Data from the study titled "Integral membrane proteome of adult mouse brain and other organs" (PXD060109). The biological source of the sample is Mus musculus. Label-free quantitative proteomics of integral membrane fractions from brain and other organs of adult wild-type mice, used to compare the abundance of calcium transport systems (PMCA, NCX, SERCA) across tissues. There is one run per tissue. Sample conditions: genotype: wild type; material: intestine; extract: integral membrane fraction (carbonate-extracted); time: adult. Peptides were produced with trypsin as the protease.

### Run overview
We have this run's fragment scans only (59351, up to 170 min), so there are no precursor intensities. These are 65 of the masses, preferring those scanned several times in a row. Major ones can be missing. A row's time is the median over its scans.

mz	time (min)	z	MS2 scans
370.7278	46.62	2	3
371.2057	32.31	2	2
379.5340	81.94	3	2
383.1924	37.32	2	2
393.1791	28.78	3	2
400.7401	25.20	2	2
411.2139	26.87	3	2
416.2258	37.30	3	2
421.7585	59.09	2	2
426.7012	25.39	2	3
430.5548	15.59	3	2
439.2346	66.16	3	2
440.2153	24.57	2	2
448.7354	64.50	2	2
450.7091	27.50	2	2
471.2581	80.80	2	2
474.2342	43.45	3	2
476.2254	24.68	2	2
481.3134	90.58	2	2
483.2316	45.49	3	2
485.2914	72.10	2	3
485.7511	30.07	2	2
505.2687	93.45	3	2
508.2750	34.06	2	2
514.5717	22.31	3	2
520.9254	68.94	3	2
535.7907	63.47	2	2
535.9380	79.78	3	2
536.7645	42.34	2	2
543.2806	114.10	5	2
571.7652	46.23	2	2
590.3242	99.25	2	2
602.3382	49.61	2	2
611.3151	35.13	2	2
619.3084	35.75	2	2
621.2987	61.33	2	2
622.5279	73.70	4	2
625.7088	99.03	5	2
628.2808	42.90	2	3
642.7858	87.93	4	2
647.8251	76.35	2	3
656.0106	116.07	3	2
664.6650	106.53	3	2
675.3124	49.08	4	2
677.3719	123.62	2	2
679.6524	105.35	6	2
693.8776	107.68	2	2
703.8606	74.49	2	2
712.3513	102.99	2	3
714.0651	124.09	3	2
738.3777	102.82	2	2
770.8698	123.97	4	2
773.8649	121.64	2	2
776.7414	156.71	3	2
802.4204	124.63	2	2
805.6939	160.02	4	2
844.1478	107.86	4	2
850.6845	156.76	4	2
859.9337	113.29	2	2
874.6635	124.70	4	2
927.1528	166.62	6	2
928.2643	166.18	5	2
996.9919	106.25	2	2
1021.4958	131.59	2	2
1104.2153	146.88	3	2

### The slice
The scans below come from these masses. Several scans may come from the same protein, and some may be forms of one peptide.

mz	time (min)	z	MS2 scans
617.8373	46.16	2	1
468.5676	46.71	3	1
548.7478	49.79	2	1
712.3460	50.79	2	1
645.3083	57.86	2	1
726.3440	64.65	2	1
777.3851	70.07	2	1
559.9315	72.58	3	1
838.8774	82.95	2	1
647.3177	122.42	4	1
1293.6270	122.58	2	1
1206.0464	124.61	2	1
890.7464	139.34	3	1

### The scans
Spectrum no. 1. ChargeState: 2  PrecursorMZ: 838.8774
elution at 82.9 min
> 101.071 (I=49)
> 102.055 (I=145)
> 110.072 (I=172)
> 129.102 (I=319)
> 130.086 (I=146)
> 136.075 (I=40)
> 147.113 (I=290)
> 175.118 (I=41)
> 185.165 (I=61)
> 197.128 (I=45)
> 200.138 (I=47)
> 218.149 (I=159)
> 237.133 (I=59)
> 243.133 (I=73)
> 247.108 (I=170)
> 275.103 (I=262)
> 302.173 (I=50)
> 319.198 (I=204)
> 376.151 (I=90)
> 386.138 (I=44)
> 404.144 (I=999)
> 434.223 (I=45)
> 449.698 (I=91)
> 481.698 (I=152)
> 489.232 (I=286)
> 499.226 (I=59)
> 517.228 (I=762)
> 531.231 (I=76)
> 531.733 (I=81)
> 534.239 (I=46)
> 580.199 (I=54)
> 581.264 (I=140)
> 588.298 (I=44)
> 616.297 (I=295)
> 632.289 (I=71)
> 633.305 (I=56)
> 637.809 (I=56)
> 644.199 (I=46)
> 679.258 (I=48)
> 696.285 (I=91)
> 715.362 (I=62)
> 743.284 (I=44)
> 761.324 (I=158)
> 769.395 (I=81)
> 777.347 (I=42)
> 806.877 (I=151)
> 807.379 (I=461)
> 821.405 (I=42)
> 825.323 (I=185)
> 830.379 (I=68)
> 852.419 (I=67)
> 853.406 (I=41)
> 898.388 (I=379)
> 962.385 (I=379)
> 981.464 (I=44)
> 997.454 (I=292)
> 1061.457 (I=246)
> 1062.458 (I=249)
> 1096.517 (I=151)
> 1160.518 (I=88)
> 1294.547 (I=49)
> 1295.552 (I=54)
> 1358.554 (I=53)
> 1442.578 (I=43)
Annotation: 147.113 [y1 +K], 218.149 [y2 +A], 319.198 [y3 +T], 434.223 [y4 +D], 581.264 [y5 +M(+15.99)], 696.285 [y6 +D], 825.323 [y7 +E], 962.385 [y8 +H], 481.698 [y8^2+], 1061.457 [y9 +V], 531.231 [y9^2+], 1160.518 [y10 +V], 275.103 [b2 +(-17.03)-QY], 404.144 [b3 +E], 517.228 [b4 +L], 616.297 [b5 +V], 715.362 [b6 +V], 852.419 [b7 +H], 981.464 [b8 +E], 1358.554 [b11 +DM(+15.99)D], 129.102 [y1-H2O], 130.086 [y1-NH3], 200.138 [y2-H2O], 302.173 [y3-NH3], 632.289 [y6-CH4SO], 679.258 [y6-NH3], 761.324 [y7-CH4SO], 898.388 [y8-CH4SO], 449.698 [y8-CH4SO^2+], 997.454 [y9-CH4SO], 1096.517 [y10-CH4SO], 386.138 [b3-H2O], 1294.547 [b11-CH4SO], 1442.578 [b12-NH3], 247.108 [a2], 376.151 [a3], 489.232 [a4], 588.298 [a5], 806.877 [p-CH4SO^2+], 237.133 [internal VH], 243.133 [internal EL], 101.071 [imm(Q)], 102.055 [imm(E)], 110.072 [imm(H)], 136.075 [imm(Y)], 531.733 [y9^2+ 13C], 1062.458 [y9 13C], 1295.552 [b11-CH4SO 13C]
Leading candidate: (-17.03)-QYELVVHEDM(+15.99)DTAK [99%]
Source protein: NADPH--cytochrome P450 reductase (Por, P37040)

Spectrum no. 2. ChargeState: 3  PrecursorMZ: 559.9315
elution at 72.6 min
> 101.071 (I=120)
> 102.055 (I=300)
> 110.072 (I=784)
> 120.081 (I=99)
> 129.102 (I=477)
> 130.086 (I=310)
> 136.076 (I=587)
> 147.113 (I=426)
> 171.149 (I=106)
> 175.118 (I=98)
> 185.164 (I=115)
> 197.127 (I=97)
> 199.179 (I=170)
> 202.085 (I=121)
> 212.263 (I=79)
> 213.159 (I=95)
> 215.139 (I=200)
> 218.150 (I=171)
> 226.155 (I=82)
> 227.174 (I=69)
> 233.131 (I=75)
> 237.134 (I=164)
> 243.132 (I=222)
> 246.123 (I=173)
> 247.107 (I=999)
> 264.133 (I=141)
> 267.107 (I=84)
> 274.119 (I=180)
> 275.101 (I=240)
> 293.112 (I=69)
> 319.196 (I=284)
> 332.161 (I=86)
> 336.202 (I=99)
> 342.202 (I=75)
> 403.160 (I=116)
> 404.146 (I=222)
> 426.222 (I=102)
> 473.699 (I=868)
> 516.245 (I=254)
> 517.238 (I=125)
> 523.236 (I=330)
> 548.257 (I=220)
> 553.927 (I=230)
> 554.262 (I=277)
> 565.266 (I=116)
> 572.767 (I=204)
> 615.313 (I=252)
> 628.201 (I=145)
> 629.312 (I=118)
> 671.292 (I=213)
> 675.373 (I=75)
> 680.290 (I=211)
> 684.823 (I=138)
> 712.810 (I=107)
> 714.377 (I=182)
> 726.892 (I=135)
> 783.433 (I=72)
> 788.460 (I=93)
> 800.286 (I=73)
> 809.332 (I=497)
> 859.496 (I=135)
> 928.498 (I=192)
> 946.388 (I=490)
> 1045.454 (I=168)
Relative to scan 1, the neutral mass is about 1.03 Da heavier. Shared peaks include scan 1's y1, y2 and y3.
Annotation: 147.113 [y1 +K], 218.150 [y2 +A], 319.196 [y3 +T], 565.266 [y5 +MD], 680.290 [y6 +D], 809.332 [y7 +E], 946.388 [y8 +H], 473.699 [y8^2+], 1045.454 [y9 +V], 523.236 [y9^2+], 572.767 [y10^2+ +V], 629.312 [y11^2+ +L], 129.102 [y1-H2O], 130.086 [y1-NH3], 684.823 [y12-H2O^2+], 274.119 [b2-H2O], 275.101 [b2-NH3], 403.160 [b3-H2O], 404.146 [b3-NH3], 516.245 [b4-H2O], 615.313 [b5-H2O], 714.377 [b6-H2O], 426.222 [b7-H2O^2+], 548.257 [b9-H2O^2+], 671.292 [b11-H2O^2+], 101.071 [a1], 264.133 [a2], 553.927 [p-H2O^3+], 185.164 [internal LV-CO], 213.159 [internal LV], 215.139 [internal EL-CO], 237.134 [internal VH], 243.132 [internal EL], 267.107 [internal HE], 293.112 [internal YE], 336.202 [internal VVH], 342.202 [internal ELV], 102.055 [imm(E)], 110.072 [imm(H)], 136.076 [imm(Y)], 554.262 [p-H2O^3+ 13C]
Leading candidate: QYELVVHEDMDTAK [99%]
Source protein: NADPH--cytochrome P450 reductase (Por, P37040)

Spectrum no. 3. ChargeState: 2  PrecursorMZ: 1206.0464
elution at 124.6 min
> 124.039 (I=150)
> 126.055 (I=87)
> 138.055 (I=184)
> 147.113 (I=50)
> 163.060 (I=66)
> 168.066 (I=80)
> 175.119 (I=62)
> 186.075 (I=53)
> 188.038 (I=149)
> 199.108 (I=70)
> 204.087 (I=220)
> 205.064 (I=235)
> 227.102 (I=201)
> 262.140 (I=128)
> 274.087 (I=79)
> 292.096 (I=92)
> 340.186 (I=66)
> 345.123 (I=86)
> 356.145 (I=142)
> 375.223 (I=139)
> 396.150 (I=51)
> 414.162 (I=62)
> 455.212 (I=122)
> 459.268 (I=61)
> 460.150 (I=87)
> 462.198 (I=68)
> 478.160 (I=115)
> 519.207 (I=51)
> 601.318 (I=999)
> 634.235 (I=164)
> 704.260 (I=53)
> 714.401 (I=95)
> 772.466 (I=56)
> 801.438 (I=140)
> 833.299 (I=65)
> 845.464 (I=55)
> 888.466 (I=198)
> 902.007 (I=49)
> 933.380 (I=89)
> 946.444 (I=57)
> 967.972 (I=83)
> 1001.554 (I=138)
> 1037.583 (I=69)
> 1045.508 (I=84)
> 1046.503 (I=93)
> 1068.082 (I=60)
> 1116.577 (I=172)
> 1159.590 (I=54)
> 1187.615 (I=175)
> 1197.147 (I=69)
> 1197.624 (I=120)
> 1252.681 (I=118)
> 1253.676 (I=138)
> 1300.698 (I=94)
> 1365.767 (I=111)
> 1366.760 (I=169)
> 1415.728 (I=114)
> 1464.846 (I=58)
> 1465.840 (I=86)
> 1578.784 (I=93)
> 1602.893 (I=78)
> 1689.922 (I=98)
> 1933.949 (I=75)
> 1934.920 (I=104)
Annotation: 147.113 [y1 +K], 262.140 [y2 +D], 375.223 [y3 +I], 601.318 [y5 +PE], 714.401 [y6 +L], 801.438 [y7 +S], 888.466 [y8 +S], 1001.554 [y9 +L], 1116.577 [y10 +D], 1187.615 [y11 +A], 1300.698 [y12 +L], 1415.728 [y13 +D], 1578.784 [y14 +Y], 205.064 [b2 +GM(+15.99)], 292.096 [b3 +S], 478.160 [b5 +AD], 704.260 [b7 +PE], 833.299 [b8 +E], 274.087 [b3-H2O], 345.123 [b4-H2O], 414.162 [b5-CH4SO], 460.150 [b5-H2O], 199.108 [internal PE-CO], 227.102 [internal PE], 340.186 [internal LPE], 356.145 [internal PEE], 455.212 [internal PEID], 519.207 [internal PEEY], 634.235 [internal PEEYD]
Leading candidate: GM(+15.99)SADPEEYDLADLSSLPEIDK [99%]
Source protein: NADPH--cytochrome P450 reductase (Por, P37040)
Likely co-fragmented peptide: FENAFLSHVISQHQSLLGNIR (2+, m/z 1205.64): 175.119 [y1], 459.268 [y4], 462.198 [b4], 772.466 [y7], 946.444 [b8], 1037.583 [y9], 1045.508 [b9], 1252.681 [y11], 1365.767 [y12]

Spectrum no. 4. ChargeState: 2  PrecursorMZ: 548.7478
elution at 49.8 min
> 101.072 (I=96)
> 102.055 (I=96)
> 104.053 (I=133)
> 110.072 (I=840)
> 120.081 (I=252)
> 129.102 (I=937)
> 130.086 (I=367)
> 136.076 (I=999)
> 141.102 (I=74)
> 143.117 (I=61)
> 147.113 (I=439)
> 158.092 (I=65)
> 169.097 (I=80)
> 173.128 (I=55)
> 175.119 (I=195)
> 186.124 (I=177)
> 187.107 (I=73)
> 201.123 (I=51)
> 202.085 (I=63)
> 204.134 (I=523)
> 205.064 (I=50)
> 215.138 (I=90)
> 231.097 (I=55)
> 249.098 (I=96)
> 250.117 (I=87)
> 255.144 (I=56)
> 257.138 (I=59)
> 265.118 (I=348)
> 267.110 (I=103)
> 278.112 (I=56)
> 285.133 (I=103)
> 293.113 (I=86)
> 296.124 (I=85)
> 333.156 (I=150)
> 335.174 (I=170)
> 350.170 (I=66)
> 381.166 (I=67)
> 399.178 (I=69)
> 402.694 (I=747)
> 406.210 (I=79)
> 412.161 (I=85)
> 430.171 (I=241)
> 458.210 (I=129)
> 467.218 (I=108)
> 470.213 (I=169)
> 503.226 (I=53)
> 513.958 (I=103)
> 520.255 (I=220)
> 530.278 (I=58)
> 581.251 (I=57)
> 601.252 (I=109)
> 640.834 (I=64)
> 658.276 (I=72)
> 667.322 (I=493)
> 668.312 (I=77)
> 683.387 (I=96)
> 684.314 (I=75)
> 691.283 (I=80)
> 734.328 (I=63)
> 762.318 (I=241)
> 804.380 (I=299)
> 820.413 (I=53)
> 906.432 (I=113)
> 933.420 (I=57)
Annotation: 147.113 [y1 +K], 204.134 [y2 +G], 335.174 [y3 +M], 406.210 [y4 +A], 520.255 [y5 +N], 667.322 [y6 +F], 804.380 [y7 +H], 402.694 [y7^2+], 933.420 [y8 +E], 467.218 [y8^2+], 293.113 [b2 +YE], 430.171 [b3 +H], 691.283 [b5 +FN], 762.318 [b6 +A], 129.102 [y1-H2O], 130.086 [y1-NH3], 186.124 [y2-H2O], 187.107 [y2-NH3], 503.226 [y5-NH3], 458.210 [y8-H2O^2+], 412.161 [b3-H2O], 265.118 [a2], 734.328 [a6], 249.098 [internal EH-H2O], 257.138 [internal HF-CO], 267.110 [internal EH], 285.133 [internal HF], 333.156 [internal FNA], 399.178 [internal HFN], 470.213 [internal HFNA], 102.055 [imm(E)], 104.053 [imm(M)], 110.072 [imm(H)], 120.081 [imm(F)], 136.076 [imm(Y)]
Leading candidate: YEHFNAMGK [99%]
Source protein: NADPH--cytochrome P450 reductase (Por, P37040)

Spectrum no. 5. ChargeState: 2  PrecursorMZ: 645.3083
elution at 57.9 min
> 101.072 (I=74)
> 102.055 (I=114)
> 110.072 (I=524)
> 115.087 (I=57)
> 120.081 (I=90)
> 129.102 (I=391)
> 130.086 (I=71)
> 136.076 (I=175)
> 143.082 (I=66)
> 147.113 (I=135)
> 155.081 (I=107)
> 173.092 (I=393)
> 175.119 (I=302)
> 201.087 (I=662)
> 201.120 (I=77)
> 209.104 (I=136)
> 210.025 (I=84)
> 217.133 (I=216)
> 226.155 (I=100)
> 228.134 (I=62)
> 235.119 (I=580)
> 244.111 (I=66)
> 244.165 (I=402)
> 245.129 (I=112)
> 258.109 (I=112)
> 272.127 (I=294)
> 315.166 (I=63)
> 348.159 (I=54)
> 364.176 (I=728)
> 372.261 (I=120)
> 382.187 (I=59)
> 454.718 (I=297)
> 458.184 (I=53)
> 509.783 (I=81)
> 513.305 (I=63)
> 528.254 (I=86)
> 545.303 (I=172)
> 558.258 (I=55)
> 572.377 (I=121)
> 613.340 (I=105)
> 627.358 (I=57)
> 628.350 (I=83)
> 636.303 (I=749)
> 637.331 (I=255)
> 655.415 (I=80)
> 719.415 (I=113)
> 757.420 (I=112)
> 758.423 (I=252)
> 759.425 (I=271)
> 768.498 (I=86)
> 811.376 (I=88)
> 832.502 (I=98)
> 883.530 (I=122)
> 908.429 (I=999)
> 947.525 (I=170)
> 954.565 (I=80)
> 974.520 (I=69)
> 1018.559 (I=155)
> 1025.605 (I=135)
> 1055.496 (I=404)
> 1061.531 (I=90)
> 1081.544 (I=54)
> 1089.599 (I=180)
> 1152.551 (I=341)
Annotation: 175.119 [y1 +R], 637.331 [y5], 811.376 [y6 +C(+71.04)], 908.429 [y7 +P], 454.718 [y7^2+], 1055.496 [y8 +F], 528.254 [y8^2+], 1152.551 [y9 +P], 235.119 [b2 +HP], 382.187 [b3 +F], 558.258 [b9^2+], 364.176 [b3-H2O], 636.303 [p-H2O^2+], 217.133 [internal PF-CO], 245.129 [internal PF], 110.072 [imm(H)], 120.081 [imm(F)], 136.076 [imm(Y)]
Leading candidate: HPFPC(+71.04)PTTYR [90%]
Source protein: NADPH--cytochrome P450 reductase (Por, P37040)

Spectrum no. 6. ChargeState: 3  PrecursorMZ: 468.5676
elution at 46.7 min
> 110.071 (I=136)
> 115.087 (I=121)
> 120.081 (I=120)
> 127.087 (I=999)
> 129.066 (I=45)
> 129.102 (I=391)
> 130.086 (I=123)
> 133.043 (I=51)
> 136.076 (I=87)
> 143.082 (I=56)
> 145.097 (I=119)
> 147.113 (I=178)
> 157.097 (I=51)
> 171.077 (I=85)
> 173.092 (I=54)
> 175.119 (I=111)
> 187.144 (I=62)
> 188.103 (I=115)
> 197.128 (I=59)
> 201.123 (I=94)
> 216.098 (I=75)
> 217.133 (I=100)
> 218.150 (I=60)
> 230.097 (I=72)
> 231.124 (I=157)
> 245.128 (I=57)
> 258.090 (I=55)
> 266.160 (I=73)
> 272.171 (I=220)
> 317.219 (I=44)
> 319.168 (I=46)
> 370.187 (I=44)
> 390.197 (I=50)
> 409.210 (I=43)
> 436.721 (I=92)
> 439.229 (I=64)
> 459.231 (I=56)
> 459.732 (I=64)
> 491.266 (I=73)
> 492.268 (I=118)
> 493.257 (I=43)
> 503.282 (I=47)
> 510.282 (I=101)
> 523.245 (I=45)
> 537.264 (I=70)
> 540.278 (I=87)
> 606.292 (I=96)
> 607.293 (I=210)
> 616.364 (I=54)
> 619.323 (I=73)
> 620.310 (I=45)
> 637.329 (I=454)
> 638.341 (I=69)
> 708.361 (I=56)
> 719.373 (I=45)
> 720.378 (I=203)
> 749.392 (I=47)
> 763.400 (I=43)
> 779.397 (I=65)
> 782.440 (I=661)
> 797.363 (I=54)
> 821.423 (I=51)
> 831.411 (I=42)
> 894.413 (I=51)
Annotation: 175.119 [y1 +R], 439.229 [y3 +TY], 540.278 [y4 +T], 637.329 [y5 +P], 319.168 [y5^2+], 797.363 [y6 +C(+57.02)], 894.413 [y7 +P], 266.160 [b2 +KH], 510.282 [b4 +PF], 523.245 [y4-NH3], 619.323 [y5-H2O], 492.268 [b4-H2O], 493.257 [b4-NH3], 606.292 [b10-H2O^2+], 110.071 [imm(H)], 120.081 [imm(F)], 133.043 [imm(C(cam))], 136.076 [imm(Y)]
Leading candidate: KHPFPC(+57.02)PTTYR [99%]
Source protein: NADPH--cytochrome P450 reductase (Por, P37040)

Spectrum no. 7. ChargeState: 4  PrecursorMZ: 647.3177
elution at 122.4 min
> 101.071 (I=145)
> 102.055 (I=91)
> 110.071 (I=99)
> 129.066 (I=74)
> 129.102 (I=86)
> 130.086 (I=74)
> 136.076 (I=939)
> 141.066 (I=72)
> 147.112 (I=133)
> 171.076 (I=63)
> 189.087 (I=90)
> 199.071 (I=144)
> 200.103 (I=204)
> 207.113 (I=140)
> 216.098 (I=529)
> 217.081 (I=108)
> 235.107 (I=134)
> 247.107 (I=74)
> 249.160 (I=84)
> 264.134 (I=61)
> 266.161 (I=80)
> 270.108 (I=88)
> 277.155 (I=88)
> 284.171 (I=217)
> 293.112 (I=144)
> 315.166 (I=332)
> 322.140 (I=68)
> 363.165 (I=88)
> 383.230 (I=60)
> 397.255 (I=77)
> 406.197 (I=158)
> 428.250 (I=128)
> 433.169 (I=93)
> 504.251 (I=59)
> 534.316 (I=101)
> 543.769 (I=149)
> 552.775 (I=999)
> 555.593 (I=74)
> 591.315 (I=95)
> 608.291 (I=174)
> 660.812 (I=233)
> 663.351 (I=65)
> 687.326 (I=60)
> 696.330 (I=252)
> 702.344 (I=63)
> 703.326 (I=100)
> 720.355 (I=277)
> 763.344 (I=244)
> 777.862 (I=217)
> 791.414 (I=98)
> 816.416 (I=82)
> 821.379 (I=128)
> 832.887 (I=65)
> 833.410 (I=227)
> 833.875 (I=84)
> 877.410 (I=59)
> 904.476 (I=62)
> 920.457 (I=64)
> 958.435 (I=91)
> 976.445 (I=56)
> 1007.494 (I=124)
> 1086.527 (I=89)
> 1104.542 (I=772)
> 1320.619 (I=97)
Annotation: 147.112 [y1 +K], 284.171 [y2 +H], 397.255 [y3 +L], 534.316 [y4 +H], 663.351 [y5 +E], 791.414 [y6 +Q], 920.457 [y7 +E], 1007.494 [y8 +S], 504.251 [y8^2+], 1104.542 [y9 +P], 552.775 [y9^2+], 1320.619 [y11 +SE], 660.812 [y11^2+], 696.330 [y12^2+ +A], 777.862 [y13^2+ +Y], 877.410 [y15^2+ +AQ], 216.098 [b2 +TN], 315.166 [b3 +V], 428.250 [b4 +L], 591.315 [b5 +Y], 720.355 [b6 +E], 904.476 [b8 +LA], 129.102 [y1-H2O], 130.086 [y1-NH3], 266.161 [y2-H2O], 1086.527 [y9-H2O], 543.769 [y9-H2O^2+], 608.291 [y10-H2O^2+], 687.326 [y12-H2O^2+], 832.887 [y14-H2O^2+], 199.071 [b2-NH3], 702.344 [b6-H2O], 703.326 [b6-NH3], 816.416 [b7-NH3], 189.087 [internal SE-CO], 200.103 [internal AQ], 207.113 [internal YA-CO], 217.081 [internal SE], 235.107 [internal YA], 249.160 [internal LY-CO], 277.155 [internal LY], 293.112 [internal YE], 322.140 [internal YAS], 363.165 [internal AQY], 406.197 [internal LYE], 101.071 [imm(Q)], 102.055 [imm(E)], 110.071 [imm(H)], 136.076 [imm(Y)]
Leading candidate: TNVLYELAQYASEPSEQEHLHK [99%]
Source protein: NADPH--cytochrome P450 reductase (Por, P37040)

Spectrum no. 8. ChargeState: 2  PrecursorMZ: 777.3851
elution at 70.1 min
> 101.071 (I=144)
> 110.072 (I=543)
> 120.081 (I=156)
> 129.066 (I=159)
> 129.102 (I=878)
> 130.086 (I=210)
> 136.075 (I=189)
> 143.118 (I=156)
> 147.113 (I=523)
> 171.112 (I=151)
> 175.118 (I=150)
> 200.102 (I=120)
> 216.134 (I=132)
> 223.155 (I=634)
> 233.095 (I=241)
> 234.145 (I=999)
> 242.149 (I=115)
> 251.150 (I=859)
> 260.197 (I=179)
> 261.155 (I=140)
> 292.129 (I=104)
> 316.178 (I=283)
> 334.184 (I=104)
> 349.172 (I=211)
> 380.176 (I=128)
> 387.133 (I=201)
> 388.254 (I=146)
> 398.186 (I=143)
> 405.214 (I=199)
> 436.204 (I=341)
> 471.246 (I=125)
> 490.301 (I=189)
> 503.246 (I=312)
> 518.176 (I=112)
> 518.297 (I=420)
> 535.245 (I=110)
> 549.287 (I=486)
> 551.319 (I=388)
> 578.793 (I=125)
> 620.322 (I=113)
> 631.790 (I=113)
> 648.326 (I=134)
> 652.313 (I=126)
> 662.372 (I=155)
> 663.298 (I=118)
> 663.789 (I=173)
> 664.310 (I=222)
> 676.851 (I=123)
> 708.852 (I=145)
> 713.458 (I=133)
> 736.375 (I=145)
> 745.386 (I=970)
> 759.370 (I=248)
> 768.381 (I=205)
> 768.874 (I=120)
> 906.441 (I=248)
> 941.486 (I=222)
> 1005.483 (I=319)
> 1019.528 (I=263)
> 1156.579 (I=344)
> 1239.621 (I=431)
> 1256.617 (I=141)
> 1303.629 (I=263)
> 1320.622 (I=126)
Annotation: 147.113 [y1 +K], 234.145 [y2 +S], 349.172 [y3 +D], 436.204 [y4 +S], 549.287 [y5 +I], 664.310 [y6 +D], 906.441 [y8 +EL], 1019.528 [y9 +L], 1156.579 [y10 +H], 578.793 [y10^2+], 1303.629 [y11 +M(+15.99)], 652.313 [y11^2+], 708.852 [y12^2+ +L], 251.150 [b2 +HL], 398.186 [b3 +M(+15.99)], 535.245 [b4 +H], 648.326 [b5 +L], 1005.483 [b8 +ELD], 503.246 [b8^2+], 1320.622 [b11 +ISD], 129.102 [y1-H2O], 130.086 [y1-NH3], 216.134 [y2-H2O], 1239.621 [y11-CH4SO], 676.851 [y12-CH4SO^2+], 380.176 [b3-H2O], 471.246 [b4-CH4SO], 941.486 [b8-CH4SO], 223.155 [a2], 745.386 [p-CH4SO^2+], 768.381 [p-H2O^2+], 768.874 [p-NH3^2+], 110.072 [imm(H)]
Leading candidate: HLM(+15.99)HLELDISDSK [99%]
Source protein: NADPH--cytochrome P450 reductase (Por, P37040)

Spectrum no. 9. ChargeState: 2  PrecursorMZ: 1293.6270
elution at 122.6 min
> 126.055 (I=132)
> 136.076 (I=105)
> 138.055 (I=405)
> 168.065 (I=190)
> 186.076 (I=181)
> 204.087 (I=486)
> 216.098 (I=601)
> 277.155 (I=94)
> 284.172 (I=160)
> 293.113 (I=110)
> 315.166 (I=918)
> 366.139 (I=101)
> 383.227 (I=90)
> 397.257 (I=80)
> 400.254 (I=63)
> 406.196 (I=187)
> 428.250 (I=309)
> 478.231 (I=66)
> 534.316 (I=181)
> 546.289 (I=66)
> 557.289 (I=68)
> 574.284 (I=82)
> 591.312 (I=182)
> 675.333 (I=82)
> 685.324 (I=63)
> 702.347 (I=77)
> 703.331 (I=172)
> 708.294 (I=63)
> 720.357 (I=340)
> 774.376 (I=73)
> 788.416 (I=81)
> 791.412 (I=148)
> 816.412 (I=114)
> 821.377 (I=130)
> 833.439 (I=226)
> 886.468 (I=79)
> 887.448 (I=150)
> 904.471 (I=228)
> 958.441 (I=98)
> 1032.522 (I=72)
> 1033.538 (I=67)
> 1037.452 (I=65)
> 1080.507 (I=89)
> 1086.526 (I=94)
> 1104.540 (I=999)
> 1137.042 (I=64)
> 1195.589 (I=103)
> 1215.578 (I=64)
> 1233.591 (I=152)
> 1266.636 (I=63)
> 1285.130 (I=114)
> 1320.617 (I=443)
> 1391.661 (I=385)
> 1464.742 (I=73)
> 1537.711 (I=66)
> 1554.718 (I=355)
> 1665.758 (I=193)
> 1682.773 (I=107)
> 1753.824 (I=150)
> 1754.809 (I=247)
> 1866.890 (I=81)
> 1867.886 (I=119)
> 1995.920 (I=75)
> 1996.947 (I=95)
Same neutral mass as scan 7, at another charge and at about the same time. Shared peaks include scan 7's b6, b8, y2, y3, y4, y6, y9 and y11.
Annotation: 284.172 [y2 +HK], 397.257 [y3 +L], 534.316 [y4 +H], 791.412 [y6 +QE], 1104.540 [y9 +PSE], 1233.591 [y10 +E], 1320.617 [y11 +S], 1391.661 [y12 +A], 1554.718 [y13 +Y], 1682.773 [y14 +Q], 1753.824 [y15 +A], 1866.890 [y16 +L], 1995.920 [y17 +E], 216.098 [b2 +TN], 315.166 [b3 +V], 428.250 [b4 +L], 591.312 [b5 +Y], 720.357 [b6 +E], 833.439 [b7 +L], 904.471 [b8 +A], 1032.522 [b9 +Q], 1195.589 [b10 +Y], 1266.636 [b11 +A], 1086.526 [y9-H2O], 1215.578 [y10-H2O], 1537.711 [y13-NH3], 1665.758 [y14-NH3], 574.284 [b5-NH3], 702.347 [b6-H2O], 703.331 [b6-NH3], 816.412 [b7-NH3], 886.468 [b8-H2O], 887.448 [b8-NH3], 400.254 [a4], 1285.130 [p-NH3^2+], 277.155 [internal LY], 293.113 [internal YE], 406.196 [internal LYE], 708.294 [internal PSEQEH], 136.076 [imm(Y)], 1867.886 [y16 13C]
Leading candidate: TNVLYELAQYASEPSEQEHLHK [99%]
Source protein: NADPH--cytochrome P450 reductase (Por, P37040)

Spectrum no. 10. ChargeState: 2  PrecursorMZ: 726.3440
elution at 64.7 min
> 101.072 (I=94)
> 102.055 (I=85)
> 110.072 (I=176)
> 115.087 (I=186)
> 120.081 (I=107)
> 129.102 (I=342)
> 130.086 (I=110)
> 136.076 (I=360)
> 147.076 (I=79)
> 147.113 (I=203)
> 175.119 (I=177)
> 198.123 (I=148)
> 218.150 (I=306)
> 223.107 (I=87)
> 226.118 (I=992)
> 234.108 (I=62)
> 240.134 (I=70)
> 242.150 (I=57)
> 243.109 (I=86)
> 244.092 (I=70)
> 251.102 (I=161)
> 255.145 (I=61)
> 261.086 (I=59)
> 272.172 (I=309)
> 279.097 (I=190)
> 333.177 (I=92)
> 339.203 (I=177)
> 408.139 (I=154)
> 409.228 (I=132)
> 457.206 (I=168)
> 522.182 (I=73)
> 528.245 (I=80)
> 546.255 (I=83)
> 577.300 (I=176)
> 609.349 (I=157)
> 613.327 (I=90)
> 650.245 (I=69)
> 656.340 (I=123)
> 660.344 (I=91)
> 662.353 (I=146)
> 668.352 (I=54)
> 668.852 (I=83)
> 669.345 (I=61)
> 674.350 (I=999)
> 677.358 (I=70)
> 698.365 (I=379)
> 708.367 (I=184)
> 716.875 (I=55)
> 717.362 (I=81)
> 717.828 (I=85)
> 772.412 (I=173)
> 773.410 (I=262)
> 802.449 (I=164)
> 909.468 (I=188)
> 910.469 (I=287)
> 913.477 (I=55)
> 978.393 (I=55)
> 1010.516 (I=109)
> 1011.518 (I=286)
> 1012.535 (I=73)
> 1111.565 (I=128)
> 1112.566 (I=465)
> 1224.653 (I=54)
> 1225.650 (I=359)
Annotation: 147.113 [y1 +K], 218.150 [y2 +A], 333.177 [y3 +D], 577.300 [y5 +PF], 674.350 [y6 +P], 802.449 [y7 +K], 279.097 [b2 +(+27.99)-SY], 408.139 [b3 +E], 522.182 [b4 +N], 650.245 [b5 +Q], 129.102 [y1-H2O], 130.086 [y1-NH3], 656.340 [y6-H2O], 913.477 [y8-NH3], 261.086 [b2-H2O], 251.102 [a2], 717.828 [p-NH3^2+], 457.206 [internal PPFD], 528.245 [internal PPFDA], 101.072 [imm(Q)], 102.055 [imm(E)], 120.081 [imm(F)], 136.076 [imm(Y)]
Leading candidate: (+27.99)-SYENQKPPFDAK [80%]; else S(+27.99)YENQKPPFDAK [10%]
Source protein: NADPH--cytochrome P450 reductase (Por, P37040)

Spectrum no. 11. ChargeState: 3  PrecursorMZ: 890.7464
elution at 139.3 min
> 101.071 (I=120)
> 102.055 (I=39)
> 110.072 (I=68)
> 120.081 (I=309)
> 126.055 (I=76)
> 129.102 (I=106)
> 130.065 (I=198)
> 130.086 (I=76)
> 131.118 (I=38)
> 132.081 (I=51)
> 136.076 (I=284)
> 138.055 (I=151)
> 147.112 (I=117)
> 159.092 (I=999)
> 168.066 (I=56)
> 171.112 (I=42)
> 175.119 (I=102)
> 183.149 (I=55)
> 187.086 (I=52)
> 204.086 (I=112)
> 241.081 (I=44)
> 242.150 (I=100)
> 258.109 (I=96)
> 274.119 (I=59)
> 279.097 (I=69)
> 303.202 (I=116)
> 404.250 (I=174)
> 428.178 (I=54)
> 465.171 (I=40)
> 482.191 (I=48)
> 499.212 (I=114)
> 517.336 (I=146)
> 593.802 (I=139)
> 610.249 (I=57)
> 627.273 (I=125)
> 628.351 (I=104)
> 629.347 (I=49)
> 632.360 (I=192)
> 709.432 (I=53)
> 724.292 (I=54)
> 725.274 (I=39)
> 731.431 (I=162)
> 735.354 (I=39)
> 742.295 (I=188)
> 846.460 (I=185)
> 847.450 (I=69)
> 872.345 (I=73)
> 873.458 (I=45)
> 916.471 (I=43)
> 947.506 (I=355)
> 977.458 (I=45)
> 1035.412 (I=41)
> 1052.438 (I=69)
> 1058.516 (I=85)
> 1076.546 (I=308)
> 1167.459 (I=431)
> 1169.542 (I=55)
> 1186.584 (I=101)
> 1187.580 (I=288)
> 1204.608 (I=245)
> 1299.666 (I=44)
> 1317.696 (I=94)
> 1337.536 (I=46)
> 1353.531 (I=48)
Annotation: 147.112 [y1 +K], 303.202 [y3 +GV], 404.250 [y4 +T], 517.336 [y5 +L], 632.360 [y6 +D], 731.431 [y7 +V], 846.460 [y8 +D], 947.506 [y9 +T], 1076.546 [y10 +E], 1204.608 [y11 +Q], 1317.696 [y12 +L], 428.178 [b4], 499.212 [b5 +A], 627.273 [b6 +Q], 742.295 [b7 +D], 1052.438 [b9 +FY], 1167.459 [b10 +D], 1353.531 [b11 +W], 129.102 [y1-H2O], 130.086 [y1-NH3], 1186.584 [y11-H2O], 1187.580 [y11-NH3], 593.802 [y11-H2O^2+], 1299.666 [y12-H2O], 482.191 [b5-NH3], 610.249 [b6-NH3], 724.292 [b7-H2O], 725.274 [b7-NH3], 872.345 [b8-NH3], 1035.412 [b9-NH3], 171.112 [a2], 242.150 [internal LQ], 258.109 [internal QE], 279.097 [internal YD], 101.071 [imm(Q)], 102.055 [imm(E)], 120.081 [imm(F)], 136.076 [imm(Y)], 159.092 [imm(W)]
Leading candidate: PTDNAQDFYDWLQETDVDLTGVK [99%]
Source protein: NADPH--cytochrome P450 reductase (Por, P37040)

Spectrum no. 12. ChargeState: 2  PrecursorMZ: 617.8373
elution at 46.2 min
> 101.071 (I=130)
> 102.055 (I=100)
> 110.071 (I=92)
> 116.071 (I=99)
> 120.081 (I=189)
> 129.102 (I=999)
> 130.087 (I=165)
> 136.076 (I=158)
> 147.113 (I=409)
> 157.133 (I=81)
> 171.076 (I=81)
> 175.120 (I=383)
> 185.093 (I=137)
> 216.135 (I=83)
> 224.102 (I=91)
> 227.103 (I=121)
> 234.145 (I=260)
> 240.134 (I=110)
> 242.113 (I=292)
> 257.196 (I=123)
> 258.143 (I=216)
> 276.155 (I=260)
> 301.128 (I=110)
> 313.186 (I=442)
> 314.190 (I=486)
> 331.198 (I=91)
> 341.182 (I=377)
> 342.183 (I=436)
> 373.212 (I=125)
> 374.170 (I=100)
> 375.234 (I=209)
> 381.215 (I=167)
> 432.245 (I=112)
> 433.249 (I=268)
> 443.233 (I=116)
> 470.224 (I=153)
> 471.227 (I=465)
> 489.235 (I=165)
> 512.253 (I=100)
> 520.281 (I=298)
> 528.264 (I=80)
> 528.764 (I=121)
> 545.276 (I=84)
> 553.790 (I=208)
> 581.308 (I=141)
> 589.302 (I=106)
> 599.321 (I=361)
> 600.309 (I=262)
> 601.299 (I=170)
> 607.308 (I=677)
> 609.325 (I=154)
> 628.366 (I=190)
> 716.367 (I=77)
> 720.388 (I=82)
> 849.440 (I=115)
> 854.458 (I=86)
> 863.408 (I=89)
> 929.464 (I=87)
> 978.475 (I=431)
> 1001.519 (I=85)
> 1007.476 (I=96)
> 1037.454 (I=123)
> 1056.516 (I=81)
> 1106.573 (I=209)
Annotation: 147.113 [y1 +K], 234.145 [y2 +S], 381.215 [y3 +F], 607.308 [y5 +PE], 720.388 [y6 +I], 849.440 [y7 +E], 978.475 [y8 +E], 1106.573 [y9 +K], 553.790 [y9^2+], 257.196 [b2 +KK], 628.366 [b5 +EEI], 854.458 [b7 +PE], 1001.519 [b8 +F], 129.102 [y1-H2O], 130.087 [y1-NH3], 216.135 [y2-H2O], 589.302 [y5-H2O], 545.276 [y9-NH3^2+], 609.325 [p-NH3^2+], 374.170 [internal PEF], 102.055 [imm(E)], 120.081 [imm(F)]
Leading candidate: KKEEIPEFSK [99%]
Source protein: NADPH--cytochrome P450 reductase (Por, P37040)

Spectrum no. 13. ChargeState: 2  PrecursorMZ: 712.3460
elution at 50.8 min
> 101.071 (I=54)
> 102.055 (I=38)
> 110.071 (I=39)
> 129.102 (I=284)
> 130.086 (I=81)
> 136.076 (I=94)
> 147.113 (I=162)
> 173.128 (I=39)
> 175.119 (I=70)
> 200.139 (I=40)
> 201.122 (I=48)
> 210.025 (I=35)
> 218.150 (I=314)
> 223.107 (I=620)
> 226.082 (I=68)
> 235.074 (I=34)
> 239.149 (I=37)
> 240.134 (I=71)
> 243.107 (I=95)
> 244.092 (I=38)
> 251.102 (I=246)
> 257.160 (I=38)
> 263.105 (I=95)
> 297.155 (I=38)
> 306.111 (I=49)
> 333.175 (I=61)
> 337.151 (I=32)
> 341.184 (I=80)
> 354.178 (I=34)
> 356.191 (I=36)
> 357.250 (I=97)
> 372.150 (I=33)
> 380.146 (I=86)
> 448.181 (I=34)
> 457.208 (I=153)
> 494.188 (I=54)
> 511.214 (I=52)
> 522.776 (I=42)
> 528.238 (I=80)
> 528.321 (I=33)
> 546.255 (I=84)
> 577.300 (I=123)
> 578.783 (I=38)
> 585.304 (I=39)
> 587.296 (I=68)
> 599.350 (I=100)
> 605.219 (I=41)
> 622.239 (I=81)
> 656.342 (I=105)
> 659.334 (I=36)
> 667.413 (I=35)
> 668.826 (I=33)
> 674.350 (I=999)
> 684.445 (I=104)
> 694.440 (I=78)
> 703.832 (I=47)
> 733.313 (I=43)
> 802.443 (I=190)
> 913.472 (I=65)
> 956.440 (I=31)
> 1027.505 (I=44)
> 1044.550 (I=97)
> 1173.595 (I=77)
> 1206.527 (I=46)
Annotation: 147.113 [y1 +K], 218.150 [y2 +A], 333.175 [y3 +D], 577.300 [y5 +PF], 674.350 [y6 +P], 802.443 [y7 +K], 1044.550 [y9 +NQ], 522.776 [y9^2+], 1173.595 [y10 +E], 587.296 [y10^2+], 668.826 [y11^2+ +Y], 251.102 [b2 +SY], 380.146 [b3 +E], 494.188 [b4 +N], 622.239 [b5 +Q], 546.255 [b9^2+], 1206.527 [b10 +D], 129.102 [y1-H2O], 130.086 [y1-NH3], 200.139 [y2-H2O], 201.122 [y2-NH3], 656.342 [y6-H2O], 913.472 [y8-NH3], 1027.505 [y9-NH3], 578.783 [y10-NH3^2+], 605.219 [b5-NH3], 733.313 [b6-NH3], 223.107 [a2], 703.832 [p-NH3^2+], 226.082 [internal EN-H2O], 243.107 [internal NQ], 244.092 [internal EN], 257.160 [internal QK], 372.150 [internal ENQ], 457.208 [internal PPFD], 101.071 [imm(Q)], 102.055 [imm(E)], 136.076 [imm(Y)]
Leading candidate: SYENQKPPFDAK [99%]
Source protein: NADPH--cytochrome P450 reductase (Por, P37040)

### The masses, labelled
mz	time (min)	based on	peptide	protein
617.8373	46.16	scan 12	KKEEIPEFSK	Por
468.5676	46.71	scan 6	KHPFPC(+57.02)PTTYR	Por
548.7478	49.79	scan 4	YEHFNAMGK	Por
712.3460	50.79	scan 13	SYENQKPPFDAK	Por
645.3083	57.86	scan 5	HPFPC(+71.04)PTTYR	Por
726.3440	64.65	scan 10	(+27.99)-SYENQKPPFDAK (site uncertain)	Por
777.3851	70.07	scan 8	HLM(+15.99)HLELDISDSK	Por
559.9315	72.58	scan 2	QYELVVHEDMDTAK	Por
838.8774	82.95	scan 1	(-17.03)-QYELVVHEDM(+15.99)DTAK	Por
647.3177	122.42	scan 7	TNVLYELAQYASEPSEQEHLHK	Por
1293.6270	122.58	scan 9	TNVLYELAQYASEPSEQEHLHK	Por
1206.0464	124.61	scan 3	GM(+15.99)SADPEEYDLADLSSLPEIDK	Por
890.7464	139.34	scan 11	PTDNAQDFYDWLQETDVDLTGVK	Por

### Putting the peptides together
- Scans 1, 2, 3, 4, 5, 6, 7, 8, 9, 10, 11, 12 and 13: 10 peptides of NADPH--cytochrome P450 reductase (Por, P37040). These scans cover residues 47-56, 109-130, 145-167, 178-186, 244-257, 268-279, 299-311, 358-368 and 383-404 of its 678 residues.